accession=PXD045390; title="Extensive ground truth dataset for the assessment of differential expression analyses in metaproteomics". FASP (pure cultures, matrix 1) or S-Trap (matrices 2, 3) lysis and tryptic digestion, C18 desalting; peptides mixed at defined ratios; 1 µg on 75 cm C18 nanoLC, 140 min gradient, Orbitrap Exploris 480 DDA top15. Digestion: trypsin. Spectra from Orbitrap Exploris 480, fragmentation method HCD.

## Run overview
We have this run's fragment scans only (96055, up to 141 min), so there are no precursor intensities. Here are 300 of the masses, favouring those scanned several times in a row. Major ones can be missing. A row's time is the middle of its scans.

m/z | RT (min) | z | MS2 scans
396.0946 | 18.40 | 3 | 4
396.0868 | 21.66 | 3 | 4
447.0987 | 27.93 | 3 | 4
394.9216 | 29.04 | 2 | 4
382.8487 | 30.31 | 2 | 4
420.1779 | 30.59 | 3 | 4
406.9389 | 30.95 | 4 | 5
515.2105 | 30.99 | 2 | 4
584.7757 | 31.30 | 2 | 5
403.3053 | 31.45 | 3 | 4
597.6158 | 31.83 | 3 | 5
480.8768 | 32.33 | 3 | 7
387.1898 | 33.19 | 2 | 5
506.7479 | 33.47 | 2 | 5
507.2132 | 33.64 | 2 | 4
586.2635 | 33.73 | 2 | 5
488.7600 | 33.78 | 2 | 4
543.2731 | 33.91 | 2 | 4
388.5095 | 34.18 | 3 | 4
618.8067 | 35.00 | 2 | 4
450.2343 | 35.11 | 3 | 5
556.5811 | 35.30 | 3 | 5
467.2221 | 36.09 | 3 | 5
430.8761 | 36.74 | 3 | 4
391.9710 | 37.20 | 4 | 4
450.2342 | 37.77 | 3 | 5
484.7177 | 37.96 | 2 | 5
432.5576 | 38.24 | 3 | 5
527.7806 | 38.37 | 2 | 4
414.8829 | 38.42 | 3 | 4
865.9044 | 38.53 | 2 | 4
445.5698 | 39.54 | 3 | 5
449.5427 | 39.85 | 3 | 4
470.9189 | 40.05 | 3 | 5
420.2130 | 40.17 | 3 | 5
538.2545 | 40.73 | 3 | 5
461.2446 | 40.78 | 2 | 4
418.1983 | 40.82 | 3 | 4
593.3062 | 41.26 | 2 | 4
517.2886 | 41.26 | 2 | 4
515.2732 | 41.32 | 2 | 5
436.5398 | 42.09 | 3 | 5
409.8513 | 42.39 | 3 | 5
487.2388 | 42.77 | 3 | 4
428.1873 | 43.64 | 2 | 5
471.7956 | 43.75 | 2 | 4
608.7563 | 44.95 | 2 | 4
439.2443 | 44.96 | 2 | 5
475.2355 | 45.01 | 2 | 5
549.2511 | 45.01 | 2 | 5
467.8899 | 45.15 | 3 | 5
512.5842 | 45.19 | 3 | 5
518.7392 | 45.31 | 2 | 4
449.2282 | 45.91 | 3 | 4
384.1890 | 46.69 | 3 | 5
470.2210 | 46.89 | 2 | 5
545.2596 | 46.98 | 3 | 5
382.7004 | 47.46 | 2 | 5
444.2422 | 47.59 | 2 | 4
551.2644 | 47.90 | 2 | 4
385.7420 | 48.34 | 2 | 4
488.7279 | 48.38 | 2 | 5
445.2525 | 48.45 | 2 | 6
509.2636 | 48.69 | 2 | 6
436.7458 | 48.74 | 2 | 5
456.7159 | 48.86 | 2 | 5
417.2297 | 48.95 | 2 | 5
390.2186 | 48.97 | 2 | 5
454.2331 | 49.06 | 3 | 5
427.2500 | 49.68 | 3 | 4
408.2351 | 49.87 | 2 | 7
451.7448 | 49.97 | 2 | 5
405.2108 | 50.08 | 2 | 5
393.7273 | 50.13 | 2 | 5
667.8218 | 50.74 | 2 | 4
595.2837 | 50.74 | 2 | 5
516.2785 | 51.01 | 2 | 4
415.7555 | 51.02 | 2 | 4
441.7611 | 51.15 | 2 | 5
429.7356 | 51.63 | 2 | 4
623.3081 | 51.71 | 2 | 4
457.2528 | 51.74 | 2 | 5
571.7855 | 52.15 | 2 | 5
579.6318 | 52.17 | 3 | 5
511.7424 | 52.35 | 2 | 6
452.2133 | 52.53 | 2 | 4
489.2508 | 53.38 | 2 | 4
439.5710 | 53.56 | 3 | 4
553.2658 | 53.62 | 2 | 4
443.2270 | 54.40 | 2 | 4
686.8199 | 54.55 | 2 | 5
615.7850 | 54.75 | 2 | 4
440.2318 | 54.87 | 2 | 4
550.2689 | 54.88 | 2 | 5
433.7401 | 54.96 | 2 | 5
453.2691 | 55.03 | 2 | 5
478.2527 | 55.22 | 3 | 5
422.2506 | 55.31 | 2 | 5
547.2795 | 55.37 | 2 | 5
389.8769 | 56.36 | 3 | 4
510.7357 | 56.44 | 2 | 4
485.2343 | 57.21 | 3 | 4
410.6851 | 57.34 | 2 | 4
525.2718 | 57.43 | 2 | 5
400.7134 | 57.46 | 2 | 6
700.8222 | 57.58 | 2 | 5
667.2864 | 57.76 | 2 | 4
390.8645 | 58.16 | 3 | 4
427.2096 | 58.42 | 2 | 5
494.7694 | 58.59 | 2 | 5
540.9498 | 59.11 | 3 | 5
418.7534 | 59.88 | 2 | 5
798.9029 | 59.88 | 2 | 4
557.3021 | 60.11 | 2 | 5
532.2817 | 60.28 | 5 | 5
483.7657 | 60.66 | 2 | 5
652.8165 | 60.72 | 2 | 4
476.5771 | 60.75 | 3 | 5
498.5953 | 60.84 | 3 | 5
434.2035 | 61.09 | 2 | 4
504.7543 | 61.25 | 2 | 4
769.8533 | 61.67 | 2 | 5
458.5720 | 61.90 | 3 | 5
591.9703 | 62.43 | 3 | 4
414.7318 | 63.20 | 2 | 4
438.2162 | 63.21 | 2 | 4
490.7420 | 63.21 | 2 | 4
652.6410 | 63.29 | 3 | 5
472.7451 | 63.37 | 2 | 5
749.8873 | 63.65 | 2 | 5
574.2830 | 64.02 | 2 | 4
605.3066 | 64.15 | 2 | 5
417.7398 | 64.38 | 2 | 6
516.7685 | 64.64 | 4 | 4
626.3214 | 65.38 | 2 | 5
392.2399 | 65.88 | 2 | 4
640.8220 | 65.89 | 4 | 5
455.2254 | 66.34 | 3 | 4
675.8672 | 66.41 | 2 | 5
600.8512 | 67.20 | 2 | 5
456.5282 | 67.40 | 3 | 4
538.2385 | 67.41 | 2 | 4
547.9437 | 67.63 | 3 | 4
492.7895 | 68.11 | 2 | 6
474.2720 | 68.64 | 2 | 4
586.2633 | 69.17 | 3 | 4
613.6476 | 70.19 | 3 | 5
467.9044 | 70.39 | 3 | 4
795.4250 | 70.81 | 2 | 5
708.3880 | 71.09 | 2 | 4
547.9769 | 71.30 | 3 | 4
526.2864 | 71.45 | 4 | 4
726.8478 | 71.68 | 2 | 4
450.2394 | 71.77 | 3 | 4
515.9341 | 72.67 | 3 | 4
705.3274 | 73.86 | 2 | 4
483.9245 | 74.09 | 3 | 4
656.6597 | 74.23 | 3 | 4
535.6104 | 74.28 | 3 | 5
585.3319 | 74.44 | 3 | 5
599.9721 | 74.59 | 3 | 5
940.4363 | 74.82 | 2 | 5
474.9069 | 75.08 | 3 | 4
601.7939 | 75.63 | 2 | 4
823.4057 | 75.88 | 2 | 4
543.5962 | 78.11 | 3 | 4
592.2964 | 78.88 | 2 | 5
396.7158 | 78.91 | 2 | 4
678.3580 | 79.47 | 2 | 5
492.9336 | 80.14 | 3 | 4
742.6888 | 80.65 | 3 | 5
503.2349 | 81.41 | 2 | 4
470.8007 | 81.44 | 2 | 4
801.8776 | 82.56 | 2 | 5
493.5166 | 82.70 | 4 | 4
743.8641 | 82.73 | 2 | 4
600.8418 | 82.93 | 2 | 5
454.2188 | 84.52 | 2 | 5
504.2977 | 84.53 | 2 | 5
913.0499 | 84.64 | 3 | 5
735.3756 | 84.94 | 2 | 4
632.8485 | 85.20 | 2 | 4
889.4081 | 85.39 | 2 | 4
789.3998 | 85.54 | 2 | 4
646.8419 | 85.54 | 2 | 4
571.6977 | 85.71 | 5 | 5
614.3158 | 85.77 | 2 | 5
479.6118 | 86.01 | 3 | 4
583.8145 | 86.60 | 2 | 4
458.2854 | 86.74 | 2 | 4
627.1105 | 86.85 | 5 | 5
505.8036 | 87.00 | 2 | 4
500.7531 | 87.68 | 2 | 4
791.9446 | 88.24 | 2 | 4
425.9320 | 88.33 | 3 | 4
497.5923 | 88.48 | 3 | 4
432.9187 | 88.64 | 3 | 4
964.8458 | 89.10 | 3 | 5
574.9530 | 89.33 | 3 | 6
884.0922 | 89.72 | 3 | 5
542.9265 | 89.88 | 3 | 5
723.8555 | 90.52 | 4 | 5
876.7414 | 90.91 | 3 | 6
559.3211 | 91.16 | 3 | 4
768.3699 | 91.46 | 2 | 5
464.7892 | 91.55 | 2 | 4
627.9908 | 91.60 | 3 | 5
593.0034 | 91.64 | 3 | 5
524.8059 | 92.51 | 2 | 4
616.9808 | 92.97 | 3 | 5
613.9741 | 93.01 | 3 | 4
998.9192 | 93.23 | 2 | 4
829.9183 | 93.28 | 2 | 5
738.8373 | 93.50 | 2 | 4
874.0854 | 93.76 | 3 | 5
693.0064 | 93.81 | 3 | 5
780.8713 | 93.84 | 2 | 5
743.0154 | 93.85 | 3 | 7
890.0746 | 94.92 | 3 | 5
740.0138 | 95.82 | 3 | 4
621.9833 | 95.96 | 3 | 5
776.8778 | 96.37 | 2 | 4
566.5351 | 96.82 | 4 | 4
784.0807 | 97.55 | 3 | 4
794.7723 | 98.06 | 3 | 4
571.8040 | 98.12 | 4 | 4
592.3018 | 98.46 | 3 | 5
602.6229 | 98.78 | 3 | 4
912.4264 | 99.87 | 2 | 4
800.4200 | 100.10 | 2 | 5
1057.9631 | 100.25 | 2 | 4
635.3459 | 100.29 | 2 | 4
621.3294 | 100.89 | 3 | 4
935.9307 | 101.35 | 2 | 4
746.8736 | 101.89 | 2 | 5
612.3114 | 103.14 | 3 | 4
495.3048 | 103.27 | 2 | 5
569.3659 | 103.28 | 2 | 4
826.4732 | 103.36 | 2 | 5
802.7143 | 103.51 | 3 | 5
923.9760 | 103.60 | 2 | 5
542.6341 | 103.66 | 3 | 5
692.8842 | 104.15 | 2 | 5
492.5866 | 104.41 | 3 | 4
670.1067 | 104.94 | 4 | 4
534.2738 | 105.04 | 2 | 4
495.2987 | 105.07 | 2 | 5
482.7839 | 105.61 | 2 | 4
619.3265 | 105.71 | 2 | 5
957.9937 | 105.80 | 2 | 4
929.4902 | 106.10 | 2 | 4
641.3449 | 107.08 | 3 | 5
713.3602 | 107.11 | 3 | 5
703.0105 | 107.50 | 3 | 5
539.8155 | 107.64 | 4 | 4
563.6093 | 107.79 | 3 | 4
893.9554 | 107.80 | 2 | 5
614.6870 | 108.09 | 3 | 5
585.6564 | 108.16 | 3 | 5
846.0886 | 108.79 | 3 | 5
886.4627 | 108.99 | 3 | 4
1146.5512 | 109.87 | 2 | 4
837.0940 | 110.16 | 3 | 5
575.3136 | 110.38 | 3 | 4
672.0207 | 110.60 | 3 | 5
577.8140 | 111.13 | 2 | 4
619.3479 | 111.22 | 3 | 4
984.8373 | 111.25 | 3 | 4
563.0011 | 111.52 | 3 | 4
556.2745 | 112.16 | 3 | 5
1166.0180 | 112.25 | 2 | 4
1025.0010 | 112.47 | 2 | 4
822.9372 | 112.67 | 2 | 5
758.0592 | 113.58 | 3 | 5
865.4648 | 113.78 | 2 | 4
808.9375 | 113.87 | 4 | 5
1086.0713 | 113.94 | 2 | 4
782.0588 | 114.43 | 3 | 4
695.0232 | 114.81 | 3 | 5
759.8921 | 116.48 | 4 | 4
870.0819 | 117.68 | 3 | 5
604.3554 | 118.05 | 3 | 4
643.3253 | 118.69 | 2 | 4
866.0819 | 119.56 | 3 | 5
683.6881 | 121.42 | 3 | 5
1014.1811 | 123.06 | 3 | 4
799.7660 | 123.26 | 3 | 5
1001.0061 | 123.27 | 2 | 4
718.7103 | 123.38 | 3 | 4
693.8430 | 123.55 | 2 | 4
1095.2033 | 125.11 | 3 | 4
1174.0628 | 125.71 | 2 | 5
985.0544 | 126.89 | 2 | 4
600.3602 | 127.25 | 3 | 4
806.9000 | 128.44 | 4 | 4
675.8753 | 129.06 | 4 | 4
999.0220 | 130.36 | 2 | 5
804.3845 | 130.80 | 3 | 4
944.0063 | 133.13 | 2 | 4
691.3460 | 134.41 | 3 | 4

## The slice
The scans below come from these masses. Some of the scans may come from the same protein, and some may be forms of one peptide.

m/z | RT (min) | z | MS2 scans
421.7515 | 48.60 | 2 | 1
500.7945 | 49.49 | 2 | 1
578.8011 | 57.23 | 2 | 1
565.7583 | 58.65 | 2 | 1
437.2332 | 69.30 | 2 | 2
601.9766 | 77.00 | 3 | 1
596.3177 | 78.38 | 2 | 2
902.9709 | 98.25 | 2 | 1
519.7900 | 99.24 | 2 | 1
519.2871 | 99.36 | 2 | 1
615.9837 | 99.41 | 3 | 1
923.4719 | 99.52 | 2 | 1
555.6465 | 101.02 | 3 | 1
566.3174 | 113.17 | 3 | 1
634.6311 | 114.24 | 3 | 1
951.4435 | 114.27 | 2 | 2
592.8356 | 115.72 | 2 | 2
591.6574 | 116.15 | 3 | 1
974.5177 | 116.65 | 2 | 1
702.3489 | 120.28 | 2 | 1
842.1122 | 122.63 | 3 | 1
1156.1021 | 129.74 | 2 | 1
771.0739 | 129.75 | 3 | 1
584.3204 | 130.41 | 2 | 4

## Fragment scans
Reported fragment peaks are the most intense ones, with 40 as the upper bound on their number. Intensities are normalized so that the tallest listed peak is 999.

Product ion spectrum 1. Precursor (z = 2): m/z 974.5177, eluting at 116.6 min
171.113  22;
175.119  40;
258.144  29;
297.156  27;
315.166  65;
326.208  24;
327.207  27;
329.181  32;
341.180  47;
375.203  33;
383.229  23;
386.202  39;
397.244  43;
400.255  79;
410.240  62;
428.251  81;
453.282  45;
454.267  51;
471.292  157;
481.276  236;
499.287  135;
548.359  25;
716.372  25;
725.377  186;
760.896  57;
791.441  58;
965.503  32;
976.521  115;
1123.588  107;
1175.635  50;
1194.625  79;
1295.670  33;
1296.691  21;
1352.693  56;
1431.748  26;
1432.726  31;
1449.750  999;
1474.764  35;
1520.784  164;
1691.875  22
Peptide: TGVGLAPGTAFGQGGELFLR (99%)
From: Aminotransferase (RL0603, Q1MLQ7, Rhizobium johnstonii)
Fragment annotation:
y1: 175.119
y4: 548.359
y7: 791.441
y9: 976.521
y10: 1123.588
y11: 1194.625
y12: 1295.670
y13: 1352.693
y14: 1449.750
y14^2: 725.377
y15: 1520.784
y15^2: 760.896
b3: 258.144
b4: 315.166
b5: 428.251
b6: 499.287
y14-H2O: 1431.748
y14-NH3: 1432.726
y14-H2O^2: 716.372
b4-H2O: 297.156
b5-H2O: 410.240
b6-H2O: 481.276
a5: 400.255
a6: 471.292
precursor-H2O^2: 965.503
GL internal: 171.113

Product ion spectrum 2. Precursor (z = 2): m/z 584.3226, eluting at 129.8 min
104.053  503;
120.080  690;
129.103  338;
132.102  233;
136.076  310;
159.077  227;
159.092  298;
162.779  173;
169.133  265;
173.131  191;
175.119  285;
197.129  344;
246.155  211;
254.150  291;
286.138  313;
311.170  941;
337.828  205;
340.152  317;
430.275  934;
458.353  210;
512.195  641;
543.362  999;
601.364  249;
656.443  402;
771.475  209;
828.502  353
Peptide: (pyro)-QDLGDILALAR (65%); else (pyro)-QDLGDLLALAR (30%)
The I/L forms fit the peaks equally well.
From: Aminotransferase (RL0603, Q1MLQ7, Rhizobium johnstonii)
Fragment annotation (top candidate):
y1: 175.119
y2: 246.155
y4: 430.275
y5: 543.362
y6: 656.443
y7: 771.475
y8: 828.502
b3: 340.152
b5: 512.195
DLG internal: 286.138

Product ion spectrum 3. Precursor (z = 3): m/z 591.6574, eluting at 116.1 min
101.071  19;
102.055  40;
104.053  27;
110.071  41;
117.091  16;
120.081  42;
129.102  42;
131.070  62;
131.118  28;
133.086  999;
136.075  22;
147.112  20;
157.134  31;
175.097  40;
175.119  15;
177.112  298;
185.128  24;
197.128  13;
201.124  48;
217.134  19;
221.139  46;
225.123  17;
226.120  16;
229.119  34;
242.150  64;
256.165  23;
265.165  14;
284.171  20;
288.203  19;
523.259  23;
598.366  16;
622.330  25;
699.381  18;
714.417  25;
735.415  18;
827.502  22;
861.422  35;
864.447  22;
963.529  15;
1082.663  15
Peptide: ALAAPESGIVELVNYAR (90%)
From: Aminotransferase (RL0603, Q1MLQ7, Rhizobium johnstonii)
Fragment annotation:
y1: 175.119
y4: 523.259
y5: 622.330
y6: 735.415
y7: 864.447
y8: 963.529
b2: 185.128
b3: 256.165
a2: 157.134
imm(E): 102.055
imm(Y): 136.075

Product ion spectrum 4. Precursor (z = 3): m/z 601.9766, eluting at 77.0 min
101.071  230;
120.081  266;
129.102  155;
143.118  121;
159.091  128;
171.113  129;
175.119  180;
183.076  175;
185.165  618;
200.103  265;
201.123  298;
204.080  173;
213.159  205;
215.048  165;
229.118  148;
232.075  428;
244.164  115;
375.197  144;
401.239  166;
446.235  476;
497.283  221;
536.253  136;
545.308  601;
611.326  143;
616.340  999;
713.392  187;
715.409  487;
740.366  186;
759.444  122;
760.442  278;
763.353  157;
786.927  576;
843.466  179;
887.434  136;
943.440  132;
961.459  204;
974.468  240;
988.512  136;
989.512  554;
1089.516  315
Peptide: AC(cam)FLRDPTQVAVAAER (99%)
From: Aminotransferase (RL0603, Q1MLQ7, Rhizobium johnstonii)
Fragment annotation:
y1: 175.119
y3: 375.197
y4: 446.235
y5: 545.308
y6: 616.340
y7: 715.409
y8: 843.466
y13^2: 713.392
y14^2: 786.927
b2: 232.075
b6: 763.353
b8: 961.459
b9: 1089.516
b8-H2O: 943.440
b9-H2O^2: 536.253
a2: 204.080
VA-CO internal: 143.118
VA internal: 171.113
imm(Q): 101.071
imm(F): 120.081
Likely interfering peptide: DLSFENPGAPR, 2+, precursor 601.79. Ions: b2 229.118, y5 497.283, y6 611.326, y7 740.366, y8 887.434, y9 974.468

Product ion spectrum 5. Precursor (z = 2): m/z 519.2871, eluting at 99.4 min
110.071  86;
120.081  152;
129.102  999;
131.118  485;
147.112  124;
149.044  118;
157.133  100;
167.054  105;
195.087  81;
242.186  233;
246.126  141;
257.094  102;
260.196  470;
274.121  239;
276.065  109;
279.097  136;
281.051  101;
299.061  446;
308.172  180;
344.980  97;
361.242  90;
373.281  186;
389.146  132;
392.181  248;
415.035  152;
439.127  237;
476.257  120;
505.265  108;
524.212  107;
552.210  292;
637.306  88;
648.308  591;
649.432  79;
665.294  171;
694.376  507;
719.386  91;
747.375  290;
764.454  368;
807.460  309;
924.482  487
Peptide: LC(cam)DYILKL (99%)
From: Aminotransferase (RL0603, Q1MLQ7, Rhizobium johnstonii)
Fragment annotation:
y2: 260.196
y3: 373.281
y5: 649.432
y6: 764.454
y7: 924.482
b2: 274.121
b3: 389.146
b4: 552.210
b5: 665.294
y2-H2O: 242.186
a2: 246.126
a4: 524.212
DYI internal: 392.181
C(cam)DY internal: 439.127
DYIL internal: 505.265
Likely interfering peptide: HGLPADGVLGEFTLK, 3+, precursor 518.62. Ions: y1 147.112, b2 195.087, b3 308.172, y3 361.242, b5 476.257, b7 648.308, y6 694.376, b8 747.375, y7 807.460

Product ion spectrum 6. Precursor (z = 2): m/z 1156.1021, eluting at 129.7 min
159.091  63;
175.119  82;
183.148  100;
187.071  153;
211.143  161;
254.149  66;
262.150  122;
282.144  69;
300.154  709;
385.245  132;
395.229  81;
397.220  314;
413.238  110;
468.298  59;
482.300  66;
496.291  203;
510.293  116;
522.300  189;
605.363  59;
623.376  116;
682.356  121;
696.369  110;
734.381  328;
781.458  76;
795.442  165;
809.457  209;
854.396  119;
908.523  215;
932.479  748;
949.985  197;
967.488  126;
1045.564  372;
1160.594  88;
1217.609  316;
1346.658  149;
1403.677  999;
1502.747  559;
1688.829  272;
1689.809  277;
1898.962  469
Peptide: EGLLPLWVGEGDLPTPDFISR (99%)
From: Aminotransferase (RL0603, Q1MLQ7, Rhizobium johnstonii)
Fragment annotation:
y1: 175.119
y2: 262.150
y4: 522.300
y6: 734.381
y8: 932.479
y9: 1045.564
y10: 1160.594
y11: 1217.609
y12: 1346.658
y13: 1403.677
y14: 1502.747
y15: 1688.829
y17: 1898.962
y17^2: 949.985
b2: 187.071
b3: 300.154
b4: 413.238
b5: 510.293
b6: 623.376
b7: 809.457
b8: 908.523
b3-H2O: 282.144
b4-H2O: 395.229
b6-H2O: 605.363
a4: 385.245
a5: 482.300
a7: 781.458
LP-CO internal: 183.148
LP internal: 211.143
PLW internal: 397.220
PLWV internal: 496.291
PLWVGE internal: 682.356
imm(W): 159.091

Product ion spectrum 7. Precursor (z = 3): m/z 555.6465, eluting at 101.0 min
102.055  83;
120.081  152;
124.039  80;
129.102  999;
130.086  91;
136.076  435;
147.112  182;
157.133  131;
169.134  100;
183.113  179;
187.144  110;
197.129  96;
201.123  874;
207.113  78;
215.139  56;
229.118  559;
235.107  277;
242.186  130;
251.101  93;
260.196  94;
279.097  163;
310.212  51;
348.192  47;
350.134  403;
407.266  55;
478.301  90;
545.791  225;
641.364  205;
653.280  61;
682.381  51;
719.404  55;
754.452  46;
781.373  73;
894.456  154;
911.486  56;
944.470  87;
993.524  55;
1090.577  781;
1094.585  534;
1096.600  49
Peptide: VETLKPDGAIYAFLK (65%); else VETLKPDGALYAFLK (30%)
The I/L forms fit the peaks equally well.
From: Aminotransferase (RL0603, Q1MLQ7, Rhizobium johnstonii)
Fragment annotation (top candidate):
y1: 147.112
y2: 260.196
y3: 407.266
y4: 478.301
y5: 641.364
y6: 754.452
y10: 1094.585
b2: 229.118
b9: 911.486
y1-H2O: 129.102
y1-NH3: 130.086
y2-H2O: 242.186
b9-NH3: 894.456
a2: 201.123
TL-CO internal: 187.144
TL-H2O internal: 197.129
YA-CO internal: 207.113
TL internal: 215.139
YA internal: 235.107
AIY internal: 348.192
imm(E): 102.055
imm(F): 120.081
imm(Y): 136.076
Likely interfering peptide: LDYAIPVLKEDFDK, 3+, precursor 555.96. Ions: y5 653.280, y6 781.373, y8 993.524, y9 1090.577

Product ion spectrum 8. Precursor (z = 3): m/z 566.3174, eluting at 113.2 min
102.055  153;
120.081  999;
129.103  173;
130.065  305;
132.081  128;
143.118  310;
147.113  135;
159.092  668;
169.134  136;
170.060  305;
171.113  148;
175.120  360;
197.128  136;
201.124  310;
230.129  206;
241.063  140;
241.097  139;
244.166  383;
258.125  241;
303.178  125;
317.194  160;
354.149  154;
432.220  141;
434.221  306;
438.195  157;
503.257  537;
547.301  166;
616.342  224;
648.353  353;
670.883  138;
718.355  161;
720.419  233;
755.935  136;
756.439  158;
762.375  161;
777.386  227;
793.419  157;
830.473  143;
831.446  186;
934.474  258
Peptide: WAVDLNRIEAAITPK (90%)
From: Aminotransferase (RL0603, Q1MLQ7, Rhizobium johnstonii)
Fragment annotation:
y1: 147.113
y2: 244.166
y12^2: 670.883
y13^2: 720.419
y14^2: 755.935
b2: 258.125
y1-H2O: 129.103
a2: 230.129
imm(E): 102.055
imm(W): 159.092
y14^2 iso1: 756.439
Likely interfering peptide: M(ox)PDAPTWDFIADAAR, 3+, precursor 564.93. Ions: y1 175.120, y3 317.194, y4 432.220, y5 503.257, y6 616.342

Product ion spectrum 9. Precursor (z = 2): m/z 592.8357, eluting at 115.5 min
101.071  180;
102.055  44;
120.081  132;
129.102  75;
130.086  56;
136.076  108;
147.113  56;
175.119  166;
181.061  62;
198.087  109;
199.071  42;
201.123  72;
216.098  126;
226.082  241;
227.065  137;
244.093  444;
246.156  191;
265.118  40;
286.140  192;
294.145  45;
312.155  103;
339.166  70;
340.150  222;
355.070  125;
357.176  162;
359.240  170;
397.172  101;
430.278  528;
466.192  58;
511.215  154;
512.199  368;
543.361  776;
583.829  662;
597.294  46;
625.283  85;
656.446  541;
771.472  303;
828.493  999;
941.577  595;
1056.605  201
Peptide: QDLGDILALAR (65%); else QDLGDLLALAR (30%)
The I/L forms fit the peaks equally well.
From: Aminotransferase (RL0603, Q1MLQ7, Rhizobium johnstonii)
Fragment annotation (top candidate):
y1: 175.119
y2: 246.156
y3: 359.240
y4: 430.278
y5: 543.361
y6: 656.446
y7: 771.472
y8: 828.493
y9: 941.577
y10: 1056.605
b2: 244.093
b3: 357.176
b2-H2O: 226.082
b2-NH3: 227.065
b3-H2O: 339.166
b3-NH3: 340.150
b4-NH3: 397.172
b5-H2O: 511.215
b5-NH3: 512.199
b6-NH3: 625.283
a1: 101.071
a2: 216.098
precursor-H2O^2: 583.829
DLG internal: 286.140

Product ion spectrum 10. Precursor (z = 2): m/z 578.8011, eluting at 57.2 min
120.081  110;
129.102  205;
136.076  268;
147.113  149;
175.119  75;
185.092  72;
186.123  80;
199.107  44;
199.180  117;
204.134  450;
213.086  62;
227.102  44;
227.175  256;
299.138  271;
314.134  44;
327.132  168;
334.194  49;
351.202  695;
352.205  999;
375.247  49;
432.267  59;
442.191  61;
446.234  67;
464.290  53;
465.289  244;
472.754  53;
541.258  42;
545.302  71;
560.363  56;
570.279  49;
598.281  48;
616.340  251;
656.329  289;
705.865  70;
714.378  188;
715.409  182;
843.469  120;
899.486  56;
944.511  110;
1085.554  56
Relative to scan 4, the neutral mass is about 647.32 Da lighter. Recurring here: that scan's y1, y4, y5, y6, y7 and y8. Moved by the same mass: scan 4's b8 to 314.134 (b3 here), b9 to 442.191 (b4 here).
Peptide: DPTQVAVAAER (99%)
From: Aminotransferase (RL0603, Q1MLQ7, Rhizobium johnstonii)
Fragment annotation:
y1: 175.119
y4: 446.234
y5: 545.302
y6: 616.340
y7: 715.409
y8: 843.469
y9: 944.511
b2: 213.086
b3: 314.134
b4: 442.191
b5: 541.258
a2: 185.092

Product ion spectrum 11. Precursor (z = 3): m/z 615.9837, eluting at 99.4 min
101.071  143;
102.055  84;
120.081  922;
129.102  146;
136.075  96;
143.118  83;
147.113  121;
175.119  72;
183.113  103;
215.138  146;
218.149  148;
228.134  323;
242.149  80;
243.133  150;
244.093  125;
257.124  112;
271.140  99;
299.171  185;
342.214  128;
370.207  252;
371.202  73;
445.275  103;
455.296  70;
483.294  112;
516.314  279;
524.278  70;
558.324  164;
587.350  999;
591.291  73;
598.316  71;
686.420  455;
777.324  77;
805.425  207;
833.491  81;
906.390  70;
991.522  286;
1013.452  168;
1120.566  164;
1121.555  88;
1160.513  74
Peptide: GAVAALDQGDDFVAANIAK (99%)
From: Aminotransferase (RL0603, Q1MLQ7, Rhizobium johnstonii)
Fragment annotation:
y1: 147.113
y2: 218.149
y4: 445.275
y5: 516.314
y6: 587.350
y7: 686.420
y8: 833.491
y11: 1120.566
b3: 228.134
b4: 299.171
b5: 370.207
b6: 483.294
b7: 598.316
b11: 1013.452
b12: 1160.513
y1-H2O: 129.102
a2: 101.071
a5: 342.214
a6: 455.296
AVA internal: 242.149
DQ internal: 244.093
AAN internal: 257.124
imm(F): 120.081

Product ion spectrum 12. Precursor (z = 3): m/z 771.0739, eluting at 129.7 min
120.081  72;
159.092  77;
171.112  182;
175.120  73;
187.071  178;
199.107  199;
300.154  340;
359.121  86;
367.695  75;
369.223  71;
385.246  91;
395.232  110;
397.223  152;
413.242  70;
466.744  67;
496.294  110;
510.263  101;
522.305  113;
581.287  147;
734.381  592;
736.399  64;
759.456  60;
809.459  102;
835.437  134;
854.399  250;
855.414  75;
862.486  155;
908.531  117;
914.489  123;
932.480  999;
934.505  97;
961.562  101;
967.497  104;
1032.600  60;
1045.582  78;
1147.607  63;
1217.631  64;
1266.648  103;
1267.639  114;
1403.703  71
Same neutral mass as scan 6, at another charge and at about the same time. Shared peaks include that scan's b8, y1, y4, y6, y8, y9, y11 and y13.
Peptide: EGLLPLWVGEGDLPTPDFISR (99%)
From: Aminotransferase (RL0603, Q1MLQ7, Rhizobium johnstonii)
Fragment annotation:
y1: 175.120
y4: 522.305
y6: 734.381
y6^2: 367.695
y7: 835.437
y8: 932.480
y8^2: 466.744
y9: 1045.582
y11: 1217.631
y13: 1403.703
b2: 187.071
b3: 300.154
b4: 413.242
b7: 809.459
b8: 908.531
b12: 1266.648
y8-H2O: 914.489
b4-H2O: 395.232
a4: 385.246
GL internal: 171.112
PT internal: 199.107
GEGD internal: 359.121
PLW internal: 397.223
PLWV internal: 496.294
imm(F): 120.081
imm(W): 159.092

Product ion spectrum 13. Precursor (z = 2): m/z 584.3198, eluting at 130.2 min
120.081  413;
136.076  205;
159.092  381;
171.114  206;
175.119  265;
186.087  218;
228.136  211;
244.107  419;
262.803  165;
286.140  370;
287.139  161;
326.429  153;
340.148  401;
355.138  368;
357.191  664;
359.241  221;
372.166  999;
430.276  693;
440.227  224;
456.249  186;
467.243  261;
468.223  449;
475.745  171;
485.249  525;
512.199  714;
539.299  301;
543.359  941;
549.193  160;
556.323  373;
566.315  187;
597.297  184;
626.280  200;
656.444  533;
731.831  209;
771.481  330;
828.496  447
Peptide: (pyro)-QDLGDILALAR (65%); else (pyro)-QDLGDLLALAR (30%)
The I/L forms fit the peaks equally well.
From: Aminotransferase (RL0603, Q1MLQ7, Rhizobium johnstonii)
Fragment annotation (top candidate):
y1: 175.119
y3: 359.241
y4: 430.276
y5: 543.359
y6: 656.444
y7: 771.481
y8: 828.496
b3: 340.148
b5: 512.199
DLG internal: 286.140

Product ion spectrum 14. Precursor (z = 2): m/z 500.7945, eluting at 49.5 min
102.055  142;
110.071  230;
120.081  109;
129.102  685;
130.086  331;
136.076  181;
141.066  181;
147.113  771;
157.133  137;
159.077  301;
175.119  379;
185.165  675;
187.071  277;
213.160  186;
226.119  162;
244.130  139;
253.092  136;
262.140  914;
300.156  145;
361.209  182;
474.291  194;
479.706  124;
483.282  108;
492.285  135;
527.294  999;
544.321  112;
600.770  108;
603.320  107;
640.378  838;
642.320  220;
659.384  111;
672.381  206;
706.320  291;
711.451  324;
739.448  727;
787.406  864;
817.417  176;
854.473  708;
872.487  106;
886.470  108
Peptide: RAALDIVDK (80%); else something else (20%)
From: Aminotransferase (RL0603, Q1MLQ7, Rhizobium johnstonii), if the peptide is right
Fragment annotation:
y1: 147.113
y2: 262.140
y3: 361.209
y4: 474.291
b5: 527.294
b6: 640.378
b7: 739.448
b8: 854.473
y1-H2O: 129.102
y1-NH3: 130.086
y2-H2O: 244.130
a7: 711.451
IV-CO internal: 185.165
IV internal: 213.160
ALD internal: 300.156

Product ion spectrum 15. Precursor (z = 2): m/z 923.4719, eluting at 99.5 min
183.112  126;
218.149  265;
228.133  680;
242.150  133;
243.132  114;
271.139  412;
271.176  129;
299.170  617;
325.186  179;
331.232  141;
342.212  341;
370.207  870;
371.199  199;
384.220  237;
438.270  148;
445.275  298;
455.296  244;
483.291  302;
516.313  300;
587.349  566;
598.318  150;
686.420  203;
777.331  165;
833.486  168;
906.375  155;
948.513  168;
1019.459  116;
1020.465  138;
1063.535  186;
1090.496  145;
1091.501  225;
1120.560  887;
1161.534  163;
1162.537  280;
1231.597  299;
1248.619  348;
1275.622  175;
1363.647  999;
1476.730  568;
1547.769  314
Same neutral mass as scan 11, in a different charge state and at about the same time. Shared peaks include scan 11's b7, y2, y4, y5, y6, y7, y8 and y11.
Peptide: GAVAALDQGDDFVAANIAK (99%)
From: Aminotransferase (RL0603, Q1MLQ7, Rhizobium johnstonii)
Fragment annotation:
y2: 218.149
y3: 331.232
y4: 445.275
y5: 516.313
y6: 587.349
y7: 686.420
y8: 833.486
y9: 948.513
y10: 1063.535
y11: 1120.560
y12: 1248.619
y13: 1363.647
y14: 1476.730
y15: 1547.769
b3: 228.133
b4: 299.170
b5: 370.207
b6: 483.291
b7: 598.318
y12-NH3: 1231.597
a4: 271.176
a5: 342.212
a6: 455.296
AVA internal: 242.150

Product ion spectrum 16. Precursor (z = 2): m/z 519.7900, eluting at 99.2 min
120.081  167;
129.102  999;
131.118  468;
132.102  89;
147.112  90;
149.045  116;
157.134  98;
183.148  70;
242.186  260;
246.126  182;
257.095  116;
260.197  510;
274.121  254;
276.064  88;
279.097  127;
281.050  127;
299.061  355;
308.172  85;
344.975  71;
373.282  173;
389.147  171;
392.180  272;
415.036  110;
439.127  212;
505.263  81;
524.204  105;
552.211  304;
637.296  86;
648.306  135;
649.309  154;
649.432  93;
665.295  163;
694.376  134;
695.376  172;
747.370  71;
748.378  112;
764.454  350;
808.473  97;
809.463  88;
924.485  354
Peptide: LC(cam)DYILKL via the M+1 peak (99%)
From: Aminotransferase (RL0603, Q1MLQ7, Rhizobium johnstonii)
Fragment annotation:
y1: 132.102
y2: 260.197
y3: 373.282
y5: 649.432
y6: 764.454
y7: 924.485
b2: 274.121
b3: 389.147
b4: 552.211
b5: 665.295
y2-H2O: 242.186
a2: 246.126
a5: 637.296
DYI internal: 392.180
C(cam)DY internal: 439.127
DYIL internal: 505.263

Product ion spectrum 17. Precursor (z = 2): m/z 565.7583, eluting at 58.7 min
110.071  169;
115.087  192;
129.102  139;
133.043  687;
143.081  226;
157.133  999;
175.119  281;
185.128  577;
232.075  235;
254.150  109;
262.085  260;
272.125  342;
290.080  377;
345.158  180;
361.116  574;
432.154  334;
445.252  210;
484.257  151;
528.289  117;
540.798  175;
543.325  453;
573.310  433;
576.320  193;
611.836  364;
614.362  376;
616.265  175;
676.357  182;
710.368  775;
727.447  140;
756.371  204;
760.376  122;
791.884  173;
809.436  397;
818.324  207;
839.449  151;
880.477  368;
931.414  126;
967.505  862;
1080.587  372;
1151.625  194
Peptide: QALSDYYDR (80%); else something else (20%)
From: Aminotransferase (RL0603, Q1MLQ7, Rhizobium johnstonii), if the peptide is right
Fragment annotation:
y1: 175.119
y4: 616.265
y6: 818.324
y7: 931.414
Likely interfering peptide: IAC(cam)EAALSAVHQAQAR, 3+, precursor 565.96. Ions: b2 185.128, b3 345.158, y4 445.252, y5 573.310, y6 710.368, y7 809.436, y8 880.477, y9 967.505, y10 1080.587, y11 1151.625

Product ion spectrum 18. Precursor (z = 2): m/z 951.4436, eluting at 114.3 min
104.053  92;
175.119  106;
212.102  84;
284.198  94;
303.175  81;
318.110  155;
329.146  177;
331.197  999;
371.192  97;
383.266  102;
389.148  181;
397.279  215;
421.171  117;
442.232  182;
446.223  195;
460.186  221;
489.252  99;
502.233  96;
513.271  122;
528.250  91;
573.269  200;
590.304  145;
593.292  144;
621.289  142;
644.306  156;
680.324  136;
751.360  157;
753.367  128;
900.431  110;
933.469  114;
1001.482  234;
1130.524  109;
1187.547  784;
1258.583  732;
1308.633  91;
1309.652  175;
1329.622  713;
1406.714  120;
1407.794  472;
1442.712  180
Peptide: AAMDALAAGETFYTWQR (99%)
From: Aminotransferase (RL0603, Q1MLQ7, Rhizobium johnstonii)
Fragment annotation:
y1: 175.119
y2: 303.175
y3: 489.252
y4: 590.304
y5: 753.367
y6: 900.431
y7: 1001.482
y8: 1130.524
y9: 1187.547
y10: 1258.583
y11: 1329.622
y12: 1442.712
b4: 389.148
b5: 460.186
b6: 573.269
b7: 644.306
AMD internal: 318.110
AAGE internal: 329.146
DALA internal: 371.192
imm(M): 104.053

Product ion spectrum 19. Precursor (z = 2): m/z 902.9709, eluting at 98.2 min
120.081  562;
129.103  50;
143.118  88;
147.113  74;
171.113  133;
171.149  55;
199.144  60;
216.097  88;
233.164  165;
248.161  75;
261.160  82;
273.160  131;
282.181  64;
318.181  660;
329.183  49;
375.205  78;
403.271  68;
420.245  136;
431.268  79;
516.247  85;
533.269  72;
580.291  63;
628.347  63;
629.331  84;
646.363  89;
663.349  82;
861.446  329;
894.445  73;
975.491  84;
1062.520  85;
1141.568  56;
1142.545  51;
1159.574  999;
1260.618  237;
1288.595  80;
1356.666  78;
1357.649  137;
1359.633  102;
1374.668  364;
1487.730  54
Peptide: GIFINTPSNPTGWTATK (60%); else GLFINTPSNPTGWTATK (30%)
The I/L forms fit the peaks equally well.
From: Aminotransferase (RL0603, Q1MLQ7, Rhizobium johnstonii)
Fragment annotation (top candidate):
y1: 147.113
y2: 248.161
y4: 420.245
y6: 663.349
y8: 861.446
y9: 975.491
y10: 1062.520
y11: 1159.574
y11^2: 580.291
y12: 1260.618
y13: 1374.668
b2: 171.113
b3: 318.181
b4: 431.268
b6: 646.363
y1-H2O: 129.103
y11-H2O: 1141.568
y11-NH3: 1142.545
y13-H2O: 1356.666
y13-NH3: 1357.649
b6-H2O: 628.347
b6-NH3: 629.331
a2: 143.118
a4: 403.271
precursor-NH3^2: 894.445
NT internal: 216.097
IF-CO internal: 233.164
IF internal: 261.160
INT internal: 329.183
FIN internal: 375.205
imm(F): 120.081

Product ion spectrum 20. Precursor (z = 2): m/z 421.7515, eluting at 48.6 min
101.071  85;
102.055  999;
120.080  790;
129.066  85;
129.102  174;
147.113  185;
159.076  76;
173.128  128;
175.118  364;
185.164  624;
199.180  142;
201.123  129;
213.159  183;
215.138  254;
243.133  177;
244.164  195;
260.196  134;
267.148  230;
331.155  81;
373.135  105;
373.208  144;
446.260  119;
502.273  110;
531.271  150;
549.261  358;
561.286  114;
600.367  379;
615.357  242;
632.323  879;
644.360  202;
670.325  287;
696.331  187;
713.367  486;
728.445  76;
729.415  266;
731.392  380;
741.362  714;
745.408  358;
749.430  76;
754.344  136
Peptide: IEAAITPK (75%); else LEAAITPK (5%); else LEAALTPK (5%)
The I/L forms fit the peaks equally well.
From: Aminotransferase (RL0603, Q1MLQ7, Rhizobium johnstonii)
Fragment annotation (top candidate):
y1: 147.113
y2: 244.164
y6: 600.367
y7: 729.415
b2: 243.133
y1-H2O: 129.102
a2: 215.138
imm(E): 102.055

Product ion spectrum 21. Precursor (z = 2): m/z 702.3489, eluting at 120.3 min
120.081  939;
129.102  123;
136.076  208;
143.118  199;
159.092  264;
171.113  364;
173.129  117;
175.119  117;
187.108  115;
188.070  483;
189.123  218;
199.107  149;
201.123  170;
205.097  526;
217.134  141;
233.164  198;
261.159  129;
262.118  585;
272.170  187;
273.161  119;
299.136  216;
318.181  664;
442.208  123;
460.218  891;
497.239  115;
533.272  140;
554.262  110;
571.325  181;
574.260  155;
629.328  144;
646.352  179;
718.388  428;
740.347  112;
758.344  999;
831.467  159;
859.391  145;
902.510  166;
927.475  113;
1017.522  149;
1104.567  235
Peptide: GIFINTPSNPTGW (95%); else GLFINTPSNPTGW (5%)
The I/L forms fit the peaks equally well.
From: Aminotransferase (RL0603, Q1MLQ7, Rhizobium johnstonii)
Fragment annotation (top candidate):
y1: 205.097
y2: 262.118
y4: 460.218
y5: 574.260
y7: 758.344
y8: 859.391
b2: 171.113
b3: 318.181
b6: 646.352
y4-H2O: 442.208
b6-NH3: 629.328
a2: 143.118
TP internal: 199.107
IF-CO internal: 233.164
IF internal: 261.159
PSN internal: 299.136
imm(F): 120.081
imm(W): 159.092

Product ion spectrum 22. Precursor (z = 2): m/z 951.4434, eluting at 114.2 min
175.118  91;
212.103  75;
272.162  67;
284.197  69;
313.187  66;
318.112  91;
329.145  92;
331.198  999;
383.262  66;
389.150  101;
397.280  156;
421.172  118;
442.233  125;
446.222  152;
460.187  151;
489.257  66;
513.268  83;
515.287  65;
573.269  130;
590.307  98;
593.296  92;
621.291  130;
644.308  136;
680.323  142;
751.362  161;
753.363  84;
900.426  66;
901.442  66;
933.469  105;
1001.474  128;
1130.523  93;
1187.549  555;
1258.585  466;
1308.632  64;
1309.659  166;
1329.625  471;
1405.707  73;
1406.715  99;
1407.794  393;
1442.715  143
Same precursor as scan 18 and at about the same time. Recurring here: that scan's y5, y6, y7, y8, y9, y10, y11 and y12.
Peptide: AAMDALAAGETFYTWQR (99%)
From: Aminotransferase (RL0603, Q1MLQ7, Rhizobium johnstonii)
Fragment annotation:
y1: 175.118
y3: 489.257
y4: 590.307
y5: 753.363
y6: 900.426
y7: 1001.474
y8: 1130.523
y9: 1187.549
y10: 1258.585
y11: 1329.625
y12: 1442.715
b4: 389.150
b5: 460.187
b6: 573.269
b7: 644.308
y10-NH3^2: 621.291
LAAG internal: 313.187
AMD internal: 318.112
AAGE internal: 329.145

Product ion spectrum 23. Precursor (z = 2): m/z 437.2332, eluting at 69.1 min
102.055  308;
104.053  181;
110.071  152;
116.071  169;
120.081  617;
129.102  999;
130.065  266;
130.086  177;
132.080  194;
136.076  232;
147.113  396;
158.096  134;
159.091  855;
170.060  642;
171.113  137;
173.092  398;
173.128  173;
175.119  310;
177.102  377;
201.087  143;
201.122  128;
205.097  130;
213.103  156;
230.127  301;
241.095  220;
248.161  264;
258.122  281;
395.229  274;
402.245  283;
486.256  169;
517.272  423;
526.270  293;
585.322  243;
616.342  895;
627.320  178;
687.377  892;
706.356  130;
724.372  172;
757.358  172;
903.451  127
Peptide: WAVDLNR (99%)
From: Aminotransferase (RL0603, Q1MLQ7, Rhizobium johnstonii)
Fragment annotation:
y1: 175.119
y3: 402.245
y4: 517.272
y5: 616.342
y6: 687.377
b2: 258.122
a2: 230.127
imm(W): 159.091
Likely interfering peptide: VKELDPTMFTK, 3+, precursor 436.90. Ions: y1 147.113, y2 248.161, y3 395.229, y4 526.270, b5 585.322, y5 627.320, y6 724.372

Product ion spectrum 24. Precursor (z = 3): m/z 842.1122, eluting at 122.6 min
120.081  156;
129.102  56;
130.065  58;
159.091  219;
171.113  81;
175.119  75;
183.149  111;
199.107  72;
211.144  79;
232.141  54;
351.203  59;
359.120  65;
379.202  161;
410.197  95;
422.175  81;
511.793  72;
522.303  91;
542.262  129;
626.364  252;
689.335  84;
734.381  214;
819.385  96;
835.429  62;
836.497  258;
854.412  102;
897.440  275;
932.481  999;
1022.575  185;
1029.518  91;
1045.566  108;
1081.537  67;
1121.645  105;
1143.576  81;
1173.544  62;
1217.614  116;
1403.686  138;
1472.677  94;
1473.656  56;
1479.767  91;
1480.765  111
Against scan 12, the neutral mass is about 213.11 Da heavier. The peaks in common include scan 12's y1, y4, y6, y7, y8, y9, y11 and y13. Moved by the same mass: that scan's b4 to 626.364 (b6 here), b7 to 1022.575 (b9 here), b8 to 1121.645 (b10 here), b12 to 1479.767 (b14 here).
Peptide: GREGLLPLWVGEGDLPTPDFISR (99%)
From: Aminotransferase (RL0603, Q1MLQ7, Rhizobium johnstonii)
Fragment annotation:
y1: 175.119
y4: 522.303
y6: 734.381
y7: 835.429
y8: 932.481
y9: 1045.566
y11: 1217.614
y13: 1403.686
b6: 626.364
b8: 836.497
b9: 1022.575
b9^2: 511.793
b10: 1121.645
b14: 1479.767
y10-NH3: 1143.576
GL internal: 171.113
LP-CO internal: 183.149
PT internal: 199.107
LP internal: 211.144
GEGD internal: 359.120
imm(F): 120.081
imm(W): 159.091
b14 iso1: 1480.765

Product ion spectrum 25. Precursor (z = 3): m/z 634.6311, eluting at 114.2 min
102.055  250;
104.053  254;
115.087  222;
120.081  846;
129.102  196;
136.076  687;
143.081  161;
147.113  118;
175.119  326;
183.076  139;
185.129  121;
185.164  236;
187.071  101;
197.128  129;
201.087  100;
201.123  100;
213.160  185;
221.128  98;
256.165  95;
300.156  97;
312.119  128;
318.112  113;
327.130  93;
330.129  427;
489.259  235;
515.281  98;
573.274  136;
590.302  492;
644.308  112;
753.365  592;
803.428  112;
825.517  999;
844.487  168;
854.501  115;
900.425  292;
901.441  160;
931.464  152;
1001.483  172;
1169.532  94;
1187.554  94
The same neutral mass as scan 22, in a different charge state and at about the same time. The peaks in common include scan 22's b7, y1, y3, y4, y5, y6, y7 and y9.
Peptide: AAMDALAAGETFYTWQR (99%)
From: Aminotransferase (RL0603, Q1MLQ7, Rhizobium johnstonii)
Fragment annotation:
y1: 175.119
y3: 489.259
y4: 590.302
y5: 753.365
y6: 900.425
y7: 1001.483
y9: 1187.554
b2: 143.081
b6: 573.274
b7: 644.308
y9-H2O: 1169.532
a2: 115.087
AL internal: 185.129
DA internal: 187.071
ALA internal: 256.165
DAL internal: 300.156
AMD internal: 318.112
imm(E): 102.055
imm(M): 104.053
imm(F): 120.081
imm(Y): 136.076

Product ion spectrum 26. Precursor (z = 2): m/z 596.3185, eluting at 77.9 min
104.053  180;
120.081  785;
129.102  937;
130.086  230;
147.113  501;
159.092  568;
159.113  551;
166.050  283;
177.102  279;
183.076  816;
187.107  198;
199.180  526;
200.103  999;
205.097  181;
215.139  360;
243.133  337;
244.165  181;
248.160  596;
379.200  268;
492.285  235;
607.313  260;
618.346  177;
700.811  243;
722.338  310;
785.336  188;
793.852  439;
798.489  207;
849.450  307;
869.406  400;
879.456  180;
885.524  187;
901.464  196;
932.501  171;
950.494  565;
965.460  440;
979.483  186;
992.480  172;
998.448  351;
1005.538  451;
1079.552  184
Peptide: SVGVELQFAGGK (90%)
From: Aminotransferase (RL0603, Q1MLQ7, Rhizobium johnstonii)
Fragment annotation:
y1: 147.113
y6: 607.313
y8: 849.450
y10: 1005.538
b2: 187.107
y1-H2O: 129.102
y1-NH3: 130.086
a2: 159.113
imm(F): 120.081
Likely interfering peptide: AQWC(cam)NKEFDDLMTK, 3+, precursor 595.93. Ions: b2 200.103, y2 248.160, y3 379.200, y4 492.285, y6 722.338, y7 869.406, y8 998.448

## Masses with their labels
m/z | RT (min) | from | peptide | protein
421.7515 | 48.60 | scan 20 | IEAAITPK (I or L uncertain) | Aminotransferase (Q1MLQ7)
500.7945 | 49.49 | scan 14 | RAALDIVDK (uncertain) | Aminotransferase (Q1MLQ7), if the peptide is right
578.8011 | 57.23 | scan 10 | DPTQVAVAAER | Aminotransferase (Q1MLQ7)
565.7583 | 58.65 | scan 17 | QALSDYYDR (uncertain) | Aminotransferase (Q1MLQ7), if the peptide is right
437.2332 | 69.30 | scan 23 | WAVDLNR | Aminotransferase (Q1MLQ7)
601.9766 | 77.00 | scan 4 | AC(cam)FLRDPTQVAVAAER | Aminotransferase (Q1MLQ7)
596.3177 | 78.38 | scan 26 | SVGVELQFAGGK | Aminotransferase (Q1MLQ7)
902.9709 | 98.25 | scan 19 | GIFINTPSNPTGWTATK (I or L uncertain) | Aminotransferase (Q1MLQ7)
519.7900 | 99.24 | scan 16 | LC(cam)DYILKL via the M+1 peak | Aminotransferase (Q1MLQ7)
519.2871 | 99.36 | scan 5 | LC(cam)DYILKL | Aminotransferase (Q1MLQ7)
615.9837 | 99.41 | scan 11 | GAVAALDQGDDFVAANIAK | Aminotransferase (Q1MLQ7)
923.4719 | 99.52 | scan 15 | GAVAALDQGDDFVAANIAK | Aminotransferase (Q1MLQ7)
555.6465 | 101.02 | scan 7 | VETLKPDGAIYAFLK (I or L uncertain) | Aminotransferase (Q1MLQ7)
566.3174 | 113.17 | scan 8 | WAVDLNRIEAAITPK | Aminotransferase (Q1MLQ7)
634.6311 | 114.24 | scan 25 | AAMDALAAGETFYTWQR | Aminotransferase (Q1MLQ7)
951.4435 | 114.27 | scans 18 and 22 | AAMDALAAGETFYTWQR | Aminotransferase (Q1MLQ7)
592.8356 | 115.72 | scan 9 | QDLGDILALAR (I or L uncertain) | Aminotransferase (Q1MLQ7)
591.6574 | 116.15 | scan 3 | ALAAPESGIVELVNYAR | Aminotransferase (Q1MLQ7)
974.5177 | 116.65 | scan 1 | TGVGLAPGTAFGQGGELFLR | Aminotransferase (Q1MLQ7)
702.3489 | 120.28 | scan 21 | GIFINTPSNPTGW | Aminotransferase (Q1MLQ7)
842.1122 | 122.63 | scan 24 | GREGLLPLWVGEGDLPTPDFISR | Aminotransferase (Q1MLQ7)
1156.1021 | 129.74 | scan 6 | EGLLPLWVGEGDLPTPDFISR | Aminotransferase (Q1MLQ7)
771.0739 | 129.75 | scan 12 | EGLLPLWVGEGDLPTPDFISR | Aminotransferase (Q1MLQ7)
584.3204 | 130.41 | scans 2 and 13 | (pyro)-QDLGDILALAR (I or L uncertain) | Aminotransferase (Q1MLQ7)

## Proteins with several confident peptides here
- Scans 1, 2, 3, 4, 5, 6, 7, 8, 9, 10, 11, 12, 13, 15, 16, 18, 19, 20, 21, 22, 23, 24, 25 and 26: 17 peptides of Aminotransferase (RL0603, Q1MLQ7, Rhizobium johnstonii). These scans cover residues 11-67, 138-164, 167-194, 277-295, 313-327 and 345-388 of its 388 residues. Scans 14 and 17 may belong here too.